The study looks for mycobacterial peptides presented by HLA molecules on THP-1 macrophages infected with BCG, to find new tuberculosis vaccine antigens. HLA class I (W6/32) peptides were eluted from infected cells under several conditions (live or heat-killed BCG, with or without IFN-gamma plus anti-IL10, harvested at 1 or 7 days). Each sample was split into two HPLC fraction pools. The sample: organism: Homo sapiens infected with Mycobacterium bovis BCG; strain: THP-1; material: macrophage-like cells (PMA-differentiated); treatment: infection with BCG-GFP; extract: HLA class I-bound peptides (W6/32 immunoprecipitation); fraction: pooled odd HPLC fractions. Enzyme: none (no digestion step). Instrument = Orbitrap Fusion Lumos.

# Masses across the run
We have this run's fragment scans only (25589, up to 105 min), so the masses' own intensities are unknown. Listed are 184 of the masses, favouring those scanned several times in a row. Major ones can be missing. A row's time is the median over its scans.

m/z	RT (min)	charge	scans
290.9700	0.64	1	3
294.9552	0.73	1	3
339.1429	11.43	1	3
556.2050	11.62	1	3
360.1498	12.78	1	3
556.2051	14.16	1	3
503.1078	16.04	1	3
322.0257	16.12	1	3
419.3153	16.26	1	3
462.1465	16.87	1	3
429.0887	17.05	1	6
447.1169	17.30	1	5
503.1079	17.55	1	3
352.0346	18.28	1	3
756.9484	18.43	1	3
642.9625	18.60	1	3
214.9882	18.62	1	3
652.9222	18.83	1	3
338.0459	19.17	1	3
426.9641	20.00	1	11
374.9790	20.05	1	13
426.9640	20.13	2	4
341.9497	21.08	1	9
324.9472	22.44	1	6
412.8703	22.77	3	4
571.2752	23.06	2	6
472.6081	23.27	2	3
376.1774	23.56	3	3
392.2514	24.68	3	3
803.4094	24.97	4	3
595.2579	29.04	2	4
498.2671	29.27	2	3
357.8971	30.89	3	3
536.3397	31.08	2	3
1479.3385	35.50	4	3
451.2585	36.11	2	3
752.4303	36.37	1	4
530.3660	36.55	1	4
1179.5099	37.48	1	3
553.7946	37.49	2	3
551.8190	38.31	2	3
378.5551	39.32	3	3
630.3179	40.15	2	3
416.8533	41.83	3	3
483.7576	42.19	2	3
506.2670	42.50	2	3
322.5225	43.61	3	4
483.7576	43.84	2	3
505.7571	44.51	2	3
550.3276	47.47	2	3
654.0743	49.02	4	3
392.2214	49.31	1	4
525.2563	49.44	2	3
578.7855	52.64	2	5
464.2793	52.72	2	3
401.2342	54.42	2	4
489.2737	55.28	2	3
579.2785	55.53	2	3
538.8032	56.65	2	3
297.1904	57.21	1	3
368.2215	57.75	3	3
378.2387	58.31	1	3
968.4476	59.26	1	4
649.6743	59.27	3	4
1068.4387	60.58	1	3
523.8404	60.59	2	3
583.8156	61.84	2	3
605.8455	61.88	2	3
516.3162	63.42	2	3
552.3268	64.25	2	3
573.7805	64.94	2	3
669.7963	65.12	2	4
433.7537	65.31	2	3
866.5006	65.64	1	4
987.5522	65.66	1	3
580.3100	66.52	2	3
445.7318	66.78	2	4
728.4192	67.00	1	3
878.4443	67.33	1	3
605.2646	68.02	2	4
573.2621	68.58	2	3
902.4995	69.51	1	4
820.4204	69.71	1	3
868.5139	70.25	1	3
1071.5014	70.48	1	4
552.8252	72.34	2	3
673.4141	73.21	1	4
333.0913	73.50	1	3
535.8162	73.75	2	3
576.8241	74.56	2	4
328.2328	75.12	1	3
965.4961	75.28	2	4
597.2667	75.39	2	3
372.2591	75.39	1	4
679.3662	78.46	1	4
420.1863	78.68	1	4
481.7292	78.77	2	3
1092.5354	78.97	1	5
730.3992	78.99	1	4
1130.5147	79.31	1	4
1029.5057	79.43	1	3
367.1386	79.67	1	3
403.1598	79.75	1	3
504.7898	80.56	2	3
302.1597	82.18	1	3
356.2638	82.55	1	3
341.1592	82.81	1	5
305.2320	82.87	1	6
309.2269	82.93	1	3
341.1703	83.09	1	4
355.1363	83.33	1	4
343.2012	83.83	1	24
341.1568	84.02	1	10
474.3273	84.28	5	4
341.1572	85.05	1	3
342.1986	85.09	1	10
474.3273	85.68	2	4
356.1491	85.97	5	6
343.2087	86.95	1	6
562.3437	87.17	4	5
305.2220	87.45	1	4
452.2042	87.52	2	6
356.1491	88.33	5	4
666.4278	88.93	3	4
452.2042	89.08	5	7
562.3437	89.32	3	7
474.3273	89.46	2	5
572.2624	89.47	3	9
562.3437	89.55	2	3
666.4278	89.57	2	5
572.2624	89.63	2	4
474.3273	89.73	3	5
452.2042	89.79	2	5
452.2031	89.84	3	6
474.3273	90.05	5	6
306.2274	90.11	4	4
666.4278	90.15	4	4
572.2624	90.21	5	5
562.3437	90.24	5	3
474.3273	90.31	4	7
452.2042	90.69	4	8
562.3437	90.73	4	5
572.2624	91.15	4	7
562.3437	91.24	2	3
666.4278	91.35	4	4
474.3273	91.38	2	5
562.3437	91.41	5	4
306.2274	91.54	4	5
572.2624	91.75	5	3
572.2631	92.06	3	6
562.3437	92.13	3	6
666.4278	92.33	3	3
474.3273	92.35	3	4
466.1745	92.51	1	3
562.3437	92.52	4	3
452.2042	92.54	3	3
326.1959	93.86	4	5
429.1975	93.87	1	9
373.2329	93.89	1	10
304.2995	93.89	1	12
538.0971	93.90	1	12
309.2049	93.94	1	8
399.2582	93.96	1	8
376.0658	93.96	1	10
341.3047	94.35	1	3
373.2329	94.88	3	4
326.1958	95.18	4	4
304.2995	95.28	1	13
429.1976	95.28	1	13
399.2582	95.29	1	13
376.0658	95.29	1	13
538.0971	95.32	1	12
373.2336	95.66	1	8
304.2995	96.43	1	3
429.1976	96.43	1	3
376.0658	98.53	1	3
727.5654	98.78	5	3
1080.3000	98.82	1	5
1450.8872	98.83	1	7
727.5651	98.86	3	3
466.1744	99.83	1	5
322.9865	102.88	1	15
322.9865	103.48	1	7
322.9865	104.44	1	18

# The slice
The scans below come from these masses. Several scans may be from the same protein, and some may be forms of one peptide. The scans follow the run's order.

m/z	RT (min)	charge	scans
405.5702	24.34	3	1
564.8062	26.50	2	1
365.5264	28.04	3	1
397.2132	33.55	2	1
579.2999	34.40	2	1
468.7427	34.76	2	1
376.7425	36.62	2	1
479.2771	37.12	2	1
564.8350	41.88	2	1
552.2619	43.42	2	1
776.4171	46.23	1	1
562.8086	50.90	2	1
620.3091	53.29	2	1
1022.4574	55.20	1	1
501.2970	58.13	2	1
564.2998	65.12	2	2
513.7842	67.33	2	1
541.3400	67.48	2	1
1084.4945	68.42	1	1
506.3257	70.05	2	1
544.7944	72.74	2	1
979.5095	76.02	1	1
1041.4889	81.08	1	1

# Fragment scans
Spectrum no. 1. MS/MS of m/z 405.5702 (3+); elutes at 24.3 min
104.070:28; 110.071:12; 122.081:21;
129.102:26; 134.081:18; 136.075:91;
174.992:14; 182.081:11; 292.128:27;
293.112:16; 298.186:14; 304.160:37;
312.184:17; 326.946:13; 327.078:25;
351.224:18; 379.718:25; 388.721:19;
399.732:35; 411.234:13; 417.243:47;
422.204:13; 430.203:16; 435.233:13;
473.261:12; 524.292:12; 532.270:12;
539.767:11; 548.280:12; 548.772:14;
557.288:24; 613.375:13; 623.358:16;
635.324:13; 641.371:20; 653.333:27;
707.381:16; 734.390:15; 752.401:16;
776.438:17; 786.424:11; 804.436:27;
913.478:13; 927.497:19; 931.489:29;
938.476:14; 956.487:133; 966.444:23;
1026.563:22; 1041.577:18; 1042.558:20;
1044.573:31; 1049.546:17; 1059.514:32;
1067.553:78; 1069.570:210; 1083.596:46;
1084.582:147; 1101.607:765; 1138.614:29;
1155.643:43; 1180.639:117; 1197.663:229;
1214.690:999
Possible sequences: none found

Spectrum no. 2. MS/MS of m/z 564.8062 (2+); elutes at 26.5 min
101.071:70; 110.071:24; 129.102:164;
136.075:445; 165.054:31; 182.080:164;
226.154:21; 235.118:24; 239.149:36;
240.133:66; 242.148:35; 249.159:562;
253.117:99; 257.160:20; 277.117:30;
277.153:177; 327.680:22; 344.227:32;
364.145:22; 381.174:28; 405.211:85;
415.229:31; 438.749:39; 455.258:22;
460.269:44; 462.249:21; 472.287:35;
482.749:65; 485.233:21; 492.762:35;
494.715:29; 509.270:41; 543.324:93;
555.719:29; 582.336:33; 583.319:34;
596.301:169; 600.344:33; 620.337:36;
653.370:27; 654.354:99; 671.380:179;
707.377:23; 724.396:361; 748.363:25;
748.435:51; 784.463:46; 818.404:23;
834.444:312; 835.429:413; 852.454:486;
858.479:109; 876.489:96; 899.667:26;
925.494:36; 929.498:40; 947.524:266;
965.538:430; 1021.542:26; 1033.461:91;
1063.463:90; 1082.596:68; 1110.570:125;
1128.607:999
Possible sequences:
#1 YLQKSKQAY	0.99
Labelled peaks: 101.071 = imm. Q; 136.075 = imm. Y; 182.080 = y1; 242.148 = internal LQ; 249.159 = a2; 253.117 = y2; 257.160 = internal QK; 277.153 = b2; 344.227 = internal KSK; 364.145 = y3-NH3; 381.174 = y3; 405.211 = b3; 415.229 = internal SKQA; 438.749 = b7++; 472.287 = internal QKSK; 509.270 = y4; 596.301 = y5; 620.337 = b5; 724.396 = y6; 748.435 = b6; 834.444 = y7-H2O; 835.429 = y7-NH3; 852.454 = y7; 858.479 = b7-H2O; 876.489 = b7; 947.524 = b8; 965.538 = y8; 1128.607 = p

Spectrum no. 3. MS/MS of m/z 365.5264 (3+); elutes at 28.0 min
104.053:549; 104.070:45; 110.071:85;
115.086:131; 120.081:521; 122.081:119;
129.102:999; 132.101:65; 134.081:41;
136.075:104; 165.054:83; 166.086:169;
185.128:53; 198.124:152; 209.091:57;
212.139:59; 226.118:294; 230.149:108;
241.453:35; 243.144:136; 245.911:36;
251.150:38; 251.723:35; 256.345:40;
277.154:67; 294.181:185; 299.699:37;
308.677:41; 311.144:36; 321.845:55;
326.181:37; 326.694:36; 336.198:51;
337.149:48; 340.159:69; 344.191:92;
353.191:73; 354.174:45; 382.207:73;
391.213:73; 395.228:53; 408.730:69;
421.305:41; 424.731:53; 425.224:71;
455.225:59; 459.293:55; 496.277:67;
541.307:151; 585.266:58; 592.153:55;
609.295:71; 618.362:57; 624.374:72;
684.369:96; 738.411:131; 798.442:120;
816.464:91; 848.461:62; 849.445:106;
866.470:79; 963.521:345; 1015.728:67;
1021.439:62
Possible sequences:
#1 MPQNKTTKF	0.99
Labelled peaks: 104.053 = imm. M; 120.081 = imm. F; 166.086 = y1; 277.154 = y2-NH3; 294.181 = y2; 321.845 = y8+++; 326.181 = internal NKT-H2O; 340.159 = internal PQN; 344.191 = internal NKT; 395.228 = y3; 424.731 = y7-H2O++; 425.224 = y7-NH3++; 459.293 = internal KTTK; 496.277 = y4; 624.374 = y5; 738.411 = y6; 848.461 = y7-H2O; 849.445 = y7-NH3; 866.470 = y7; 963.521 = y8

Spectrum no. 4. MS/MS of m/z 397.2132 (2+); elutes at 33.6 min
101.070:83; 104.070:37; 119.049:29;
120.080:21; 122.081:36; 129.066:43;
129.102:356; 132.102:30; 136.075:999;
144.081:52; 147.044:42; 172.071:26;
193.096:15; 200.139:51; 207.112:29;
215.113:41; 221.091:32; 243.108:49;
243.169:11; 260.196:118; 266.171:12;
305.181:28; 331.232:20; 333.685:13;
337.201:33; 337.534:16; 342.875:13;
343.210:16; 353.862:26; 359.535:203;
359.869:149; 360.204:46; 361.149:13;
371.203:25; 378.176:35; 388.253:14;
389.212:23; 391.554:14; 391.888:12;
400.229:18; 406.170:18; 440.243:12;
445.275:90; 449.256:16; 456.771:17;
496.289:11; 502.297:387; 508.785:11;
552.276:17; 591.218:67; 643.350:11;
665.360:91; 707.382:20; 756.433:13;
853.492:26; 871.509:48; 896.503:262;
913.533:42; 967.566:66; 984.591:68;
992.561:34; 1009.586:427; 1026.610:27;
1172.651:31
Possible sequences:
#1 GAYGGGAKL	0.99
Labelled peaks: 101.070 = a2; 129.066 = b2; 132.102 = y1; 136.075 = imm. Y; 172.071 = internal GGG; 193.096 = internal YG-CO; 200.139 = internal AK; 221.091 = internal YG; 243.108 = internal GGGA; 243.169 = y2-NH3; 260.196 = y2; 331.232 = y3; 378.176 = a5; 388.253 = y4; 406.170 = b5; 445.275 = y5; 502.297 = y6; 665.360 = y7

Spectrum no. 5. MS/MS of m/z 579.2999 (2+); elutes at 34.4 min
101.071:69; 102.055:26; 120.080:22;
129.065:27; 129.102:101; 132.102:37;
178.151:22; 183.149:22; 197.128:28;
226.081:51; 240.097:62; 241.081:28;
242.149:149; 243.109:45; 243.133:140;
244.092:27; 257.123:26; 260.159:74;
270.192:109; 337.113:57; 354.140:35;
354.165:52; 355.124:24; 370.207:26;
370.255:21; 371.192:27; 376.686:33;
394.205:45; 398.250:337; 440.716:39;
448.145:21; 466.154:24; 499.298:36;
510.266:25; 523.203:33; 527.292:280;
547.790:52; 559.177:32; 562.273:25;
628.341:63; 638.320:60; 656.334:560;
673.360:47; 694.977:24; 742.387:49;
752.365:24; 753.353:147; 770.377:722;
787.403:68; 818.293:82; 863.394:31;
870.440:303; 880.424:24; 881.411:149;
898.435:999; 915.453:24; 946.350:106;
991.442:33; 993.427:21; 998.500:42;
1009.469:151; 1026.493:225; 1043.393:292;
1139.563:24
Possible sequences:
#1 RLQEENQQL	0.99
Labelled peaks: 101.071 = imm. Q; 102.055 = imm. E; 132.102 = y1; 226.081 = internal EN-H2O; 242.149 = y2-H2O; 243.109 = internal NQ; 243.133 = y2-NH3; 244.092 = internal EN; 257.123 = internal QQ; 260.159 = y2; 270.192 = b2; 370.207 = y3-H2O; 370.255 = a3; 371.192 = y3-NH3; 376.686 = b6-H2O++; 398.250 = b3; 440.716 = b7-H2O++; 499.298 = a4; 510.266 = b4-NH3; 527.292 = b4; 628.341 = a5; 638.320 = b5-H2O; 656.334 = b5; 742.387 = a6; 752.365 = b6-H2O; 753.353 = b6-NH3; 770.377 = b6; 870.440 = a7; 880.424 = b7-H2O; 881.411 = b7-NH3; 898.435 = b7; 998.500 = a8; 1009.469 = b8-NH3; 1026.493 = b8

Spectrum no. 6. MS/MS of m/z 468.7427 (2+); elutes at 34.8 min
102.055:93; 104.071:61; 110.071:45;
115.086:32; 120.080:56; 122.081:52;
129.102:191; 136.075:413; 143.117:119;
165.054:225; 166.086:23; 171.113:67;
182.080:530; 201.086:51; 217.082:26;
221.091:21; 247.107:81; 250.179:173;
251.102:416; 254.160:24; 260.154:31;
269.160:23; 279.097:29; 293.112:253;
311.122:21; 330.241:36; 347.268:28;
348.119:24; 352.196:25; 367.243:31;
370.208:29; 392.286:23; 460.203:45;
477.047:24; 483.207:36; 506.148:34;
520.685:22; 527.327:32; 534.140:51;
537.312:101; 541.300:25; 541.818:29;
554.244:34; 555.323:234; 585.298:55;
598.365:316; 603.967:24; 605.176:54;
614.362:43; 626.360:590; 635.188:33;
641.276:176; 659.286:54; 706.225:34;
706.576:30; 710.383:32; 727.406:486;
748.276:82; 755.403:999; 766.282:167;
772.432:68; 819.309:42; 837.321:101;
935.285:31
Possible sequences:
#1 RPISTAEY	0.99
Labelled peaks: 102.055 = imm. E; 136.075 = imm. Y; 182.080 = y1; 201.086 = internal AE; 254.160 = b2; 269.160 = b5-H2O++; 293.112 = y2-H2O; 311.122 = y2; 367.243 = b3; 483.207 = y4; 527.327 = a5; 537.312 = b5-H2O; 555.323 = b5; 598.365 = a6; 626.360 = b6; 727.406 = a7; 755.403 = b7

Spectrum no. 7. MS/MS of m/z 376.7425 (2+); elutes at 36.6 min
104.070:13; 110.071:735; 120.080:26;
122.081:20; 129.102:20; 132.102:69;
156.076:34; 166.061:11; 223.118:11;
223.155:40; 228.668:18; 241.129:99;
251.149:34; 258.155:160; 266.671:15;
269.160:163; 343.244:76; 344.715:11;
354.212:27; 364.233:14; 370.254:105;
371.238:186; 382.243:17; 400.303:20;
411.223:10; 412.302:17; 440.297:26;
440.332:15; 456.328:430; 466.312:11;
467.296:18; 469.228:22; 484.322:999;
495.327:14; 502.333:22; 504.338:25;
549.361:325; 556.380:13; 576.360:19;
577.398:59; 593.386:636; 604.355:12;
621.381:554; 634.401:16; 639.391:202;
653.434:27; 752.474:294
Possible sequences: no confident match

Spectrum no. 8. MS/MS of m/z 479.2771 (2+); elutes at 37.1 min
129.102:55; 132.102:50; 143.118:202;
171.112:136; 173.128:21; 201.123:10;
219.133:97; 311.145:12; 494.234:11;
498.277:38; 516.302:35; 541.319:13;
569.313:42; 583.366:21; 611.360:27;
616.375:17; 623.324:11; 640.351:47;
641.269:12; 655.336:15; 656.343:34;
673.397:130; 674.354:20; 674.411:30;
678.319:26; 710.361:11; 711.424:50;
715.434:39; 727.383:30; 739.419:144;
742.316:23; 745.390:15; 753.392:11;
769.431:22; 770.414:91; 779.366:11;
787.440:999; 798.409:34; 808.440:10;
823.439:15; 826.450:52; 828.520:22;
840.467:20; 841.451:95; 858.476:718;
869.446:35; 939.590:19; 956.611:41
Possible sequences:
#1 VANGRIQSL	0.95
Labelled peaks: 132.102 = y1; 143.118 = a2; 171.112 = b2; 201.123 = y2-H2O; 219.133 = y2; 498.277 = b5; 583.366 = a6; 611.360 = b6; 616.375 = y5; 673.397 = y6; 711.424 = a7; 739.419 = b7; 769.431 = y7-H2O; 770.414 = y7-NH3; 787.440 = y7; 808.440 = b8-H2O; 826.450 = b8; 840.467 = y8-H2O; 841.451 = y8-NH3; 858.476 = y8

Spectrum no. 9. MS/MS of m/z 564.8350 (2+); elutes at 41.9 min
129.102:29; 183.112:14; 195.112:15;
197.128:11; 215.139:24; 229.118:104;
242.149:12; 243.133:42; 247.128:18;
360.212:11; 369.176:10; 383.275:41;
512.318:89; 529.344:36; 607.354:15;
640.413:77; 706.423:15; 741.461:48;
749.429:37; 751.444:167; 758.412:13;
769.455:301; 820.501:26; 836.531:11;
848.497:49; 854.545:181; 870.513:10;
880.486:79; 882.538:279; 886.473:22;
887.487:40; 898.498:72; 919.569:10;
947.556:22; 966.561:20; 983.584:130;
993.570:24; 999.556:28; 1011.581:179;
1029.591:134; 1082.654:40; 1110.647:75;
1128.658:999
Possible sequences:
#1 RIIEKEIEV	0.99
Labelled peaks: 229.118 = y2-H2O; 247.128 = y2; 360.212 = y3; 383.275 = b3; 512.318 = b4; 640.413 = b5; 741.461 = a6; 751.444 = b6-H2O; 769.455 = b6; 854.545 = a7; 882.538 = b7; 983.584 = a8; 993.570 = b8-H2O; 1011.581 = b8; 1128.658 = p

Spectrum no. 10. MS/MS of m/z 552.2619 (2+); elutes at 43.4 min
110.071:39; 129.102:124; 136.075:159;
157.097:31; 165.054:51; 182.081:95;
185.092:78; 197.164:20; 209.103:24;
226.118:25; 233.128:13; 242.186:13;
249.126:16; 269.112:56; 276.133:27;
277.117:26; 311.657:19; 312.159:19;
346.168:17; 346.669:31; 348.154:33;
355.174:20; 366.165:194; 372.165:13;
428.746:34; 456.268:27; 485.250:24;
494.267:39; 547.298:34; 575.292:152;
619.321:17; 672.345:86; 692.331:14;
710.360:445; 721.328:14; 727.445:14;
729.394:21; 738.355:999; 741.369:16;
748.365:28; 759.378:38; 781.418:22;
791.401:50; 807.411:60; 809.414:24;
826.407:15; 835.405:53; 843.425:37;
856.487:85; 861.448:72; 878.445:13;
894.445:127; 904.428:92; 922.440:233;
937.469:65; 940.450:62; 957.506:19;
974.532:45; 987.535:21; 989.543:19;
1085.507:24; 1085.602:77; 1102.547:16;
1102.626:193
Possible sequences:
#1 YPRSAYPSY	0.99
Labelled peaks: 136.075 = imm. Y; 157.097 = internal PS-CO; 182.081 = y1; 185.092 = internal PS; 233.128 = a2; 269.112 = y2; 348.154 = y3-H2O; 366.165 = y3; 547.298 = a5; 575.292 = b5; 672.345 = internal PRSAYP; 710.360 = a6; 721.328 = b6-NH3; 738.355 = b6; 807.411 = a7; 835.405 = b7; 894.445 = a8; 904.428 = b8-H2O; 922.440 = b8; 940.450 = y8
Likely interfering peptide: KLLENMNKL/2 at m/z 551.82, with 242.186 = b2; 619.321 = y5; 729.394 = b6; 748.365 = y6; 861.448 = y7; 974.532 = y8

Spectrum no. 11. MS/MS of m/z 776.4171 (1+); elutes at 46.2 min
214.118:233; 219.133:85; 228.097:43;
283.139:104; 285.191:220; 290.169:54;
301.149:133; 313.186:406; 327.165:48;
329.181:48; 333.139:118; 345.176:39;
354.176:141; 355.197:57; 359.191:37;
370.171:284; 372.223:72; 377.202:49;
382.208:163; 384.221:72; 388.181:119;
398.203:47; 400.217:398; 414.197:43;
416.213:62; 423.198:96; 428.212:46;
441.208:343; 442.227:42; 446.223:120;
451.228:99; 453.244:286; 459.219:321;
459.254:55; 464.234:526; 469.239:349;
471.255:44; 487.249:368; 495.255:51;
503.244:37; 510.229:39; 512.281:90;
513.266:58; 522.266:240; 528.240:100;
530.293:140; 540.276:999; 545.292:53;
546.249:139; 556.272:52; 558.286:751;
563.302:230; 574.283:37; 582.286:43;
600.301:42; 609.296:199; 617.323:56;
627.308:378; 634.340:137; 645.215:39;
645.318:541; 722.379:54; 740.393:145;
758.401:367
Possible sequences:
#1 AAAVSSASL	0.98
Labelled peaks: 214.118 = b3; 219.133 = y2; 285.191 = a4; 290.169 = y3; 313.186 = b4; 329.181 = internal AAVS; 333.139 = internal SSAS; 345.176 = internal AVSS; 359.191 = y4-H2O; 372.223 = a5; 377.202 = y4; 382.208 = b5-H2O; 400.217 = b5; 446.223 = y5-H2O; 459.254 = a6; 464.234 = y5; 469.239 = b6-H2O; 487.249 = b6; 530.293 = a7; 540.276 = b7-H2O; 545.292 = y6-H2O; 558.286 = b7; 563.302 = y6; 617.323 = a8; 627.308 = b8-H2O; 634.340 = y7; 645.318 = b8; 758.401 = p-H2O

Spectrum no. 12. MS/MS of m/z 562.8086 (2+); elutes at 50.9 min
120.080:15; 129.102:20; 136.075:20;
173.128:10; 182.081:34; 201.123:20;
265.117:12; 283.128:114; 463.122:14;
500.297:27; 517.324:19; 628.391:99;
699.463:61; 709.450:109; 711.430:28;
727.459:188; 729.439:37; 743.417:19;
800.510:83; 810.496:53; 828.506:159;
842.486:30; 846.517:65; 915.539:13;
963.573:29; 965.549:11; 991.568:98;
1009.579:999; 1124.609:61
Possible sequences:
#1 DPRVFKVTY	0.99
Labelled peaks: 120.080 = imm. F; 136.075 = imm. Y; 173.128 = internal VT-CO; 182.081 = y1; 201.123 = internal VT; 265.117 = y2-H2O; 283.128 = y2; 500.297 = internal PRVF; 628.391 = internal PRVFK; 727.459 = internal PRVFKV; 743.417 = b6; 842.486 = b7; 991.568 = y8-H2O; 1009.579 = y8; 1124.609 = p

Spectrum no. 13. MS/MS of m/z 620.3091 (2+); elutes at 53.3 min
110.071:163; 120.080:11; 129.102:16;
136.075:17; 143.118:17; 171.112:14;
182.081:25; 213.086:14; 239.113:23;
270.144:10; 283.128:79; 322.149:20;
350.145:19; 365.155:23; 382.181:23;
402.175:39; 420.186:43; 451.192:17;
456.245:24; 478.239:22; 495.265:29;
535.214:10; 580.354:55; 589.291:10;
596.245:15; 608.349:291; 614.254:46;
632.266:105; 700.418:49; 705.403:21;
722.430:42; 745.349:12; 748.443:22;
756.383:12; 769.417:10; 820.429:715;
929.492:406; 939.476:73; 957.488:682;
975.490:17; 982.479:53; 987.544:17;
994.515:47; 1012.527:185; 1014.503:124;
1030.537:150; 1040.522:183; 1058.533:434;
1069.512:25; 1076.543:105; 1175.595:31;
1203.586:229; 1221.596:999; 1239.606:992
Possible sequences:
#1 (pyro)-QNRLLPDHTY	0.99
Labelled peaks: 110.071 = imm. H; 136.075 = imm. Y; 182.081 = y1; 213.086 = internal PD; 239.113 = internal HT; 283.128 = y2; 350.145 = internal PDH; 365.155 = b3-NH3; 382.181 = b3; 402.175 = y3-H2O; 420.186 = y3; 451.192 = internal PDHT; 478.239 = b4-NH3; 495.265 = b4; 535.214 = y4; 580.354 = a5; 608.349 = b5; 614.254 = y5-H2O; 632.266 = y5; 705.403 = b6; 745.349 = y6; 820.429 = b7; 929.492 = a8; 939.476 = b8-H2O; 957.488 = b8; 1030.537 = a9; 1040.522 = b9-H2O; 1058.533 = b9; 1239.606 = p

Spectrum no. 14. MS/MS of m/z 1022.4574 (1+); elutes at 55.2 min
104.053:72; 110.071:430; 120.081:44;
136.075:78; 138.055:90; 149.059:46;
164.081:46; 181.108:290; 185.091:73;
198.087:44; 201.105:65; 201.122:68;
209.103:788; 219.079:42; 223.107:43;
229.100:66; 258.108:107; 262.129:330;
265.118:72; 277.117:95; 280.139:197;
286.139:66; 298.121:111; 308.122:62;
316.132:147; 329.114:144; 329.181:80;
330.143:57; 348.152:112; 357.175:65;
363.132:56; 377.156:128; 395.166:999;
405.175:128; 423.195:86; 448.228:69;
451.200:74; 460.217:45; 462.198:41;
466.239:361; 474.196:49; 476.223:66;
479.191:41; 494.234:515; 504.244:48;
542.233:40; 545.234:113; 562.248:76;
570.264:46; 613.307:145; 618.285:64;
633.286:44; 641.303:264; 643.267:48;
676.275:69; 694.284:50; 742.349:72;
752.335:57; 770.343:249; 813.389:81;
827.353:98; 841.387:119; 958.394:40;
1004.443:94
Possible sequences:
#1 HAADVFEAY	0.99
Labelled peaks: 110.071 = imm. H; 120.081 = imm. F; 136.075 = imm. Y; 181.108 = a2; 209.103 = b2; 258.108 = internal AAD; 277.117 = internal FE; 280.139 = b3; 286.139 = internal ADV; 330.143 = internal FEA-H2O; 348.152 = internal FEA; 357.175 = internal AADV; 377.156 = b4-H2O; 395.166 = b4; 466.239 = a5; 476.223 = b5-H2O; 494.234 = b5; 613.307 = a6; 641.303 = b6; 742.349 = a7; 752.335 = b7-H2O; 770.343 = b7; 813.389 = a8; 841.387 = b8; 1004.443 = p-H2O

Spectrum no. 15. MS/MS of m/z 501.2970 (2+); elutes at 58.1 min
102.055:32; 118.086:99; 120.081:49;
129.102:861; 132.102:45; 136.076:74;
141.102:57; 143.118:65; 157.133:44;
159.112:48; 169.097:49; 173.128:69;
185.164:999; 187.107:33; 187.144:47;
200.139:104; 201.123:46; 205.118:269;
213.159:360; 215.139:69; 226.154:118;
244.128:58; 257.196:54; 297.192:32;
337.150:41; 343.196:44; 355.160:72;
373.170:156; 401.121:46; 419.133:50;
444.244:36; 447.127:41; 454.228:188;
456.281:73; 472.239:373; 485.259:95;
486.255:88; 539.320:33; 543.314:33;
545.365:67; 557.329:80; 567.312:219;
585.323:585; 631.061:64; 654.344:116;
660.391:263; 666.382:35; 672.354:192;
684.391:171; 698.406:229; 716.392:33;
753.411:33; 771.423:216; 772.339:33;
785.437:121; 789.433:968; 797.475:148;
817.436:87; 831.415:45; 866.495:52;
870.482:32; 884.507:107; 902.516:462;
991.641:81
Possible sequences:
#1 VLEDKVLSV	0.99
Labelled peaks: 102.055 = imm. E; 118.086 = y1; 173.128 = internal LS-CO; 185.164 = a2; 187.107 = y2-H2O; 201.123 = internal LS; 205.118 = y2; 213.159 = b2; 244.128 = internal DK; 343.196 = internal DKV; 355.160 = internal EDK-H2O; 373.170 = internal EDK; 456.281 = internal DKVL; 472.239 = internal EDKV; 486.255 = internal LEDK; 545.365 = y5; 557.329 = a5; 567.312 = b5-H2O; 585.323 = b5; 660.391 = y6; 666.382 = b6-H2O; 684.391 = b6; 771.423 = y7-H2O; 789.433 = y7; 797.475 = b7; 866.495 = b8-H2O; 884.507 = b8; 902.516 = y8

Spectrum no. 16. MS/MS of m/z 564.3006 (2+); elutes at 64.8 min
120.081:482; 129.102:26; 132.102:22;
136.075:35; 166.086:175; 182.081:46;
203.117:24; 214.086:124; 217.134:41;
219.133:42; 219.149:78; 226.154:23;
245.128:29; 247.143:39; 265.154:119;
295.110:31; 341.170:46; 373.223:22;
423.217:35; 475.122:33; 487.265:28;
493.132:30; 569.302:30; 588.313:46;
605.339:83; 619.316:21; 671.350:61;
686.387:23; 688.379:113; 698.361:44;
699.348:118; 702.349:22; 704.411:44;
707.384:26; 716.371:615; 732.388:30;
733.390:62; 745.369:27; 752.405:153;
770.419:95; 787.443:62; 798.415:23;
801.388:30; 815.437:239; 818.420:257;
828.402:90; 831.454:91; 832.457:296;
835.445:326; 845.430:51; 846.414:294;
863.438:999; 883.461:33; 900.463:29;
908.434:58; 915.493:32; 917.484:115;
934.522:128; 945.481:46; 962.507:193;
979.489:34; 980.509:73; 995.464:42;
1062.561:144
Possible sequences:
#1 FPKNTQFVF	0.99
Labelled peaks: 120.081 = imm. F; 166.086 = y1; 217.134 = a2; 226.154 = internal PK; 245.128 = b2; 247.143 = y2-H2O; 265.154 = y2; 373.223 = b3; 423.217 = b7-H2O++; 487.265 = b4; 569.302 = internal PKNTQ; 588.313 = b5; 688.379 = a6; 698.361 = b6-H2O; 699.348 = b6-NH3; 716.371 = b6; 835.445 = a7; 845.430 = b7-H2O; 846.414 = b7-NH3; 863.438 = b7; 883.461 = y7; 945.481 = b8-NH3; 962.507 = b8; 980.509 = y8

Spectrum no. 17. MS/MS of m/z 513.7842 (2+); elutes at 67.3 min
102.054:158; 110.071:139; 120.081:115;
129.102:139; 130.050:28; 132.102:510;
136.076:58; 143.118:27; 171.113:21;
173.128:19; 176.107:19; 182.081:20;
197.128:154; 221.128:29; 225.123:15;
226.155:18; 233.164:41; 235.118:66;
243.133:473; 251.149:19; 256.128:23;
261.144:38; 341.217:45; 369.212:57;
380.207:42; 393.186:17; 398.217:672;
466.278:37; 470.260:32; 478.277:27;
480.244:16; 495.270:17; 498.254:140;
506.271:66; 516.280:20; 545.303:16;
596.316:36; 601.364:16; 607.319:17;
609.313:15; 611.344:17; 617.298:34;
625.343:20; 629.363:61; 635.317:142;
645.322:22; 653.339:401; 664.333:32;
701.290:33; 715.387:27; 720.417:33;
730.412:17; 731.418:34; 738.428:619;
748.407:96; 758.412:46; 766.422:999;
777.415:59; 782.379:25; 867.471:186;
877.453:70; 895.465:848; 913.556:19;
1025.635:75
Possible sequences:
#1 FLHPTGLEL	0.99
Labelled peaks: 102.054 = imm. E; 110.071 = imm. H; 120.081 = imm. F; 132.102 = y1; 143.118 = internal GL-CO; 171.113 = internal GL; 233.164 = a2; 235.118 = internal HP; 243.133 = y2-H2O; 251.149 = internal LH; 256.128 = internal PTG; 261.144 = y2; 369.212 = internal PTGL; 380.207 = b3-H2O; 393.186 = internal HPTG; 398.217 = b3; 495.270 = b4; 498.254 = internal PTGLE; 596.316 = b5; 611.344 = y6-H2O; 625.343 = a6; 653.339 = b6; 738.428 = a7; 748.407 = b7-H2O; 766.422 = b7; 867.471 = a8; 877.453 = b8-H2O; 895.465 = b8

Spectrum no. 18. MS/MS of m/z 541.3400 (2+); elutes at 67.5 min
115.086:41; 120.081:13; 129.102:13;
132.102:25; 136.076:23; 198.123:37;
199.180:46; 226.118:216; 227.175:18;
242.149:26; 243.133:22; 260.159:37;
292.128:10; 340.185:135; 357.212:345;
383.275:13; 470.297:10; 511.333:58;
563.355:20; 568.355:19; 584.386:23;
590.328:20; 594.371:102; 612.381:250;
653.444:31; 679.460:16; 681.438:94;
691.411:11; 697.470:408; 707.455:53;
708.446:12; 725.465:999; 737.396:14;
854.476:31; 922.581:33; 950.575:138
Possible sequences:
#1 RLLQTLPQL	0.99
Labelled peaks: 132.102 = y1; 198.123 = internal PQ-CO; 199.180 = internal LL-CO; 226.118 = internal PQ; 227.175 = internal LL; 242.149 = y2-H2O; 243.133 = y2-NH3; 260.159 = y2; 340.185 = y3-NH3; 357.212 = y3; 383.275 = b3; 470.297 = y4; 511.333 = b4; 584.386 = a5; 594.371 = b5-H2O; 612.381 = b5; 697.470 = a6; 707.455 = b6-H2O; 725.465 = b6; 922.581 = a8; 950.575 = b8

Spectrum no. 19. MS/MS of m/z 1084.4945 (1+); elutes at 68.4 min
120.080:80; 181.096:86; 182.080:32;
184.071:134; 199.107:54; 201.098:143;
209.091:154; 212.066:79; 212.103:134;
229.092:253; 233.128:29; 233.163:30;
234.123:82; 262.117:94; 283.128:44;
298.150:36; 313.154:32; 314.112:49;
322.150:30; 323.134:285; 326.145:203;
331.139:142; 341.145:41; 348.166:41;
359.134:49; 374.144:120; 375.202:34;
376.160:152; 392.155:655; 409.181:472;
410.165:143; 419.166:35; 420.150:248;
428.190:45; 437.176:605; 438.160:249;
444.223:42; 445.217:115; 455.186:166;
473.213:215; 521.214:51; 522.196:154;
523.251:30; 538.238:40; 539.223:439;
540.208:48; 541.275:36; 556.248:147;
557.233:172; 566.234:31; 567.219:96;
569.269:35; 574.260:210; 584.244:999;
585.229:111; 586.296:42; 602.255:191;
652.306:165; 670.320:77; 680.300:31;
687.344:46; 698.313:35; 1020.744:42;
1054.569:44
Possible sequences:
#1 EPNNFISTY	0.99
Labelled peaks: 120.080 = imm. F; 182.080 = y1; 199.107 = a2; 283.128 = y2; 326.145 = internal PNN; 341.145 = b3; 375.202 = internal NFI; 376.160 = internal NNF; 437.176 = b4-H2O; 438.160 = b4-NH3; 455.186 = b4; 473.213 = internal PNNF; 574.260 = a5; 584.244 = b5-H2O; 585.229 = b5-NH3; 586.296 = internal PNNFI; 602.255 = b5; 698.313 = b6-NH3

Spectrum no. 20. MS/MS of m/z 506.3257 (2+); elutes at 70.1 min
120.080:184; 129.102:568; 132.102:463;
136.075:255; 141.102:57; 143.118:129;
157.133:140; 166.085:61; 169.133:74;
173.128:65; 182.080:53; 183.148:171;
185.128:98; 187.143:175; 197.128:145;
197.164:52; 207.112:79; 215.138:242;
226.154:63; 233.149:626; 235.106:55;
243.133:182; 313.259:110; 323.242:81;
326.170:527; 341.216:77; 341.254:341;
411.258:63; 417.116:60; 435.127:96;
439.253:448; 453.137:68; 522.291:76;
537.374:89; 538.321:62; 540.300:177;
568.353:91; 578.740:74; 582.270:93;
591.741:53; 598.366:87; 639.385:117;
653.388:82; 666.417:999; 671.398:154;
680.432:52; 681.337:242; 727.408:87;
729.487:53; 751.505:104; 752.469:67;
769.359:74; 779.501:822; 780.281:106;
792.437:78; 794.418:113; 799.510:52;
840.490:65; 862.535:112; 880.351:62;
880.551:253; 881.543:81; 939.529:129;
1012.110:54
Possible sequences:
#1 KIVPVEITI	0.99
Labelled peaks: 132.102 = y1; 169.133 = internal VP-CO; 197.128 = internal VP; 215.138 = y2-H2O; 233.149 = y2; 243.133 = internal EI; 313.259 = a3; 323.242 = b3-H2O; 326.170 = internal PVE; 341.254 = b3; 439.253 = internal PVEI; 537.374 = b5; 540.300 = internal PVEIT; 653.388 = y6-H2O; 666.417 = b6; 671.398 = y6; 751.505 = a7; 779.501 = b7; 862.535 = b8-H2O; 880.551 = b8

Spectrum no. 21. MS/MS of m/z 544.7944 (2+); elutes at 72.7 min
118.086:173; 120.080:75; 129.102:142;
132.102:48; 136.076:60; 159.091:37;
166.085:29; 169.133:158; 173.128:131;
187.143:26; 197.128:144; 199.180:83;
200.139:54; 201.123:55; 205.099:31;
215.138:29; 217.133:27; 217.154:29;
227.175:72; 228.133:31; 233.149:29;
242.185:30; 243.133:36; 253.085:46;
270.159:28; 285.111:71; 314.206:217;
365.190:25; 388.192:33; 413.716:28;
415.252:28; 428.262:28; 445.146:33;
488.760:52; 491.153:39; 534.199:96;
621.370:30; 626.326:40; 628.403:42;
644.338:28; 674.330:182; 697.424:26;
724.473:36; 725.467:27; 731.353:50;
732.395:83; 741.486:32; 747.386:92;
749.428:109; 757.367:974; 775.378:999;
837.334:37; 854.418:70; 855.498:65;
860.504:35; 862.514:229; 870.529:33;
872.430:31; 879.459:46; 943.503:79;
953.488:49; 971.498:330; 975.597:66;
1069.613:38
Possible sequences:
#1 KLWDMTPVV	0.90
#2 KIWDMTPVV	0.10
Labelled peaks (first sequence): 118.086 = y1; 159.091 = imm. W; 169.133 = internal PV-CO; 197.128 = internal PV; 217.154 = y2; 242.185 = b2; 314.206 = y3; 388.192 = b6++; 415.252 = y4; 428.262 = b3; 534.199 = internal WDMT; 674.330 = b5; 747.386 = a6; 757.367 = b6-H2O; 775.378 = b6; 854.418 = b7-H2O; 872.430 = b7; 943.503 = a8; 953.488 = b8-H2O; 971.498 = b8
Likely interfering peptide: ILLQGRLYL/2 at m/z 544.85, with 132.102 = y1; 227.175 = b2; 621.370 = y5; 749.428 = y6; 862.514 = y7; 975.597 = y8

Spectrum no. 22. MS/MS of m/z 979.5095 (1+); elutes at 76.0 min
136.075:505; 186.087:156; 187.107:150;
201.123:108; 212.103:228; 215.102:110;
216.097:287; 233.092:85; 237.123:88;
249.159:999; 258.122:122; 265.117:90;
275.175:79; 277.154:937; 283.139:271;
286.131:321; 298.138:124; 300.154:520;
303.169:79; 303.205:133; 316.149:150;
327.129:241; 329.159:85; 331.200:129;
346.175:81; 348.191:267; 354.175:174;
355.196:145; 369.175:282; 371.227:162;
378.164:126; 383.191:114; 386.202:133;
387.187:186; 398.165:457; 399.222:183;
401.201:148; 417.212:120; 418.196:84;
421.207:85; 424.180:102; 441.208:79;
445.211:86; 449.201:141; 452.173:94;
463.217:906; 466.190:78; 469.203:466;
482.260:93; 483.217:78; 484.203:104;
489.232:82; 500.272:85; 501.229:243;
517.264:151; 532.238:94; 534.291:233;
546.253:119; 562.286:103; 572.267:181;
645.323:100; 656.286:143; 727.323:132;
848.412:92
Possible sequences:
#1 YLADVTNAL	0.99
Labelled peaks: 136.075 = imm. Y; 249.159 = a2; 277.154 = b2; 298.138 = internal DVT-H2O; 300.154 = internal LAD; 316.149 = internal DVT; 348.191 = b3; 386.202 = internal VTNA; 387.187 = internal ADVT; 399.222 = internal LADV; 401.201 = y4-NH3; 445.211 = b4-H2O; 463.217 = b4; 500.272 = y5-NH3; 534.291 = a5; 562.286 = b5; 645.323 = b6-H2O; 848.412 = b8

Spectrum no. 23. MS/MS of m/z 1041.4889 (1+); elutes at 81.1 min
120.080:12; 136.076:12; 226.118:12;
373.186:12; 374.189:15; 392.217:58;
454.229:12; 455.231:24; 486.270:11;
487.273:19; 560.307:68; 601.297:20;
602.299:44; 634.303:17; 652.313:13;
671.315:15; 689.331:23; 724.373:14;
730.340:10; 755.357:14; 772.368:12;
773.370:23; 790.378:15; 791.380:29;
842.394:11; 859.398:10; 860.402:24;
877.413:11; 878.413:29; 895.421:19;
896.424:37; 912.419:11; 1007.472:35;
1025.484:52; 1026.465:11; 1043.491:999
Possible sequences:
#1 FPQLDSTSF	0.90
Labelled peaks: 120.080 = imm. F; 373.186 = b3; 486.270 = b4; 601.297 = b5; 671.315 = b6-NH3; 859.398 = b8-NH3

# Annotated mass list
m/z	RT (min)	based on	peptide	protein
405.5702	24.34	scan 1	unknown	-
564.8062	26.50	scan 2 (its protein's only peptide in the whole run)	YLQKSKQAY	TAF1B (rests on one peptide)
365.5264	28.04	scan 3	MPQNKTTKF	IQGAP3
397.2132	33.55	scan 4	GAYGGGAKL	PITRM1
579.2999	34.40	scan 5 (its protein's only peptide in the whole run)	RLQEENQQL	ANKRD35 (rests on one peptide)
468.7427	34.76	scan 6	RPISTAEY	AOC1
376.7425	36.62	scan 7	unknown	-
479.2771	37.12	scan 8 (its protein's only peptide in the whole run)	VANGRIQSL	TBC1D1 (rests on one peptide)
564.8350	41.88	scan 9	RIIEKEIEV	CYP27A1
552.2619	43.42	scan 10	YPRSAYPSY	MAP3K8
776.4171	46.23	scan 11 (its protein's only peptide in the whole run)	AAAVSSASL	OLIG2 (rests on one peptide)
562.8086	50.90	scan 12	DPRVFKVTY	VPS13A
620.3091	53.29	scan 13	(pyro)-QNRLLPDHTY	PITRM1
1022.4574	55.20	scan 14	HAADVFEAY	UBR4
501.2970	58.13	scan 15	VLEDKVLSV	IQGAP3
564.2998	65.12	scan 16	FPKNTQFVF	CYP27A1
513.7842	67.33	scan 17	FLHPTGLEL	AOC1
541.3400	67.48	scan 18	RLLQTLPQL	UBR4
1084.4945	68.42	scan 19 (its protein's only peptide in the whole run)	EPNNFISTY	RPP40 (rests on one peptide)
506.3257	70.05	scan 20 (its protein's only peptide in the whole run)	KIVPVEITI	CMPK1 (rests on one peptide)
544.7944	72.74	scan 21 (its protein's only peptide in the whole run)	KLWDMTPVV	WDFY2 (or a close relative) (rests on one peptide)
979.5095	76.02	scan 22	YLADVTNAL	UBR4
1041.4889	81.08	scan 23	FPQLDSTSF	FASN

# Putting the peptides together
- Scans 3 and 15: 2 peptides of Ras GTPase-activating-like protein IQGAP3 (IQGAP3, Q86VI3, Homo sapiens). These scans cover residues 977-985 and 1063-1071 of its 1631 residues.
- Scans 4 and 13: 2 peptides of Presequence protease, mitochondrial (PITRM1, Q5JRX3, Homo sapiens). These scans cover residues 222-231 and 904-912 of its 1037 residues.
- Scans 6 and 17: 2 peptides of Diamine oxidase [copper-containing] (AOC1, P19801, Homo sapiens). These scans cover residues 141-148 and 211-219 of its 751 residues.
- Scans 9 and 16: 2 peptides of Sterol 26-hydroxylase, mitochondrial (CYP27A1, Q02318, Homo sapiens). These scans cover residues 405-413 and 418-426 of its 531 residues.
- Scans 14, 18 and 22: 3 peptides of E3 ubiquitin-protein ligase UBR4 (UBR4, Q5T4S7, Homo sapiens). These scans cover residues 1602-1610, 2980-2988 and 3148-3156 of its 5183 residues.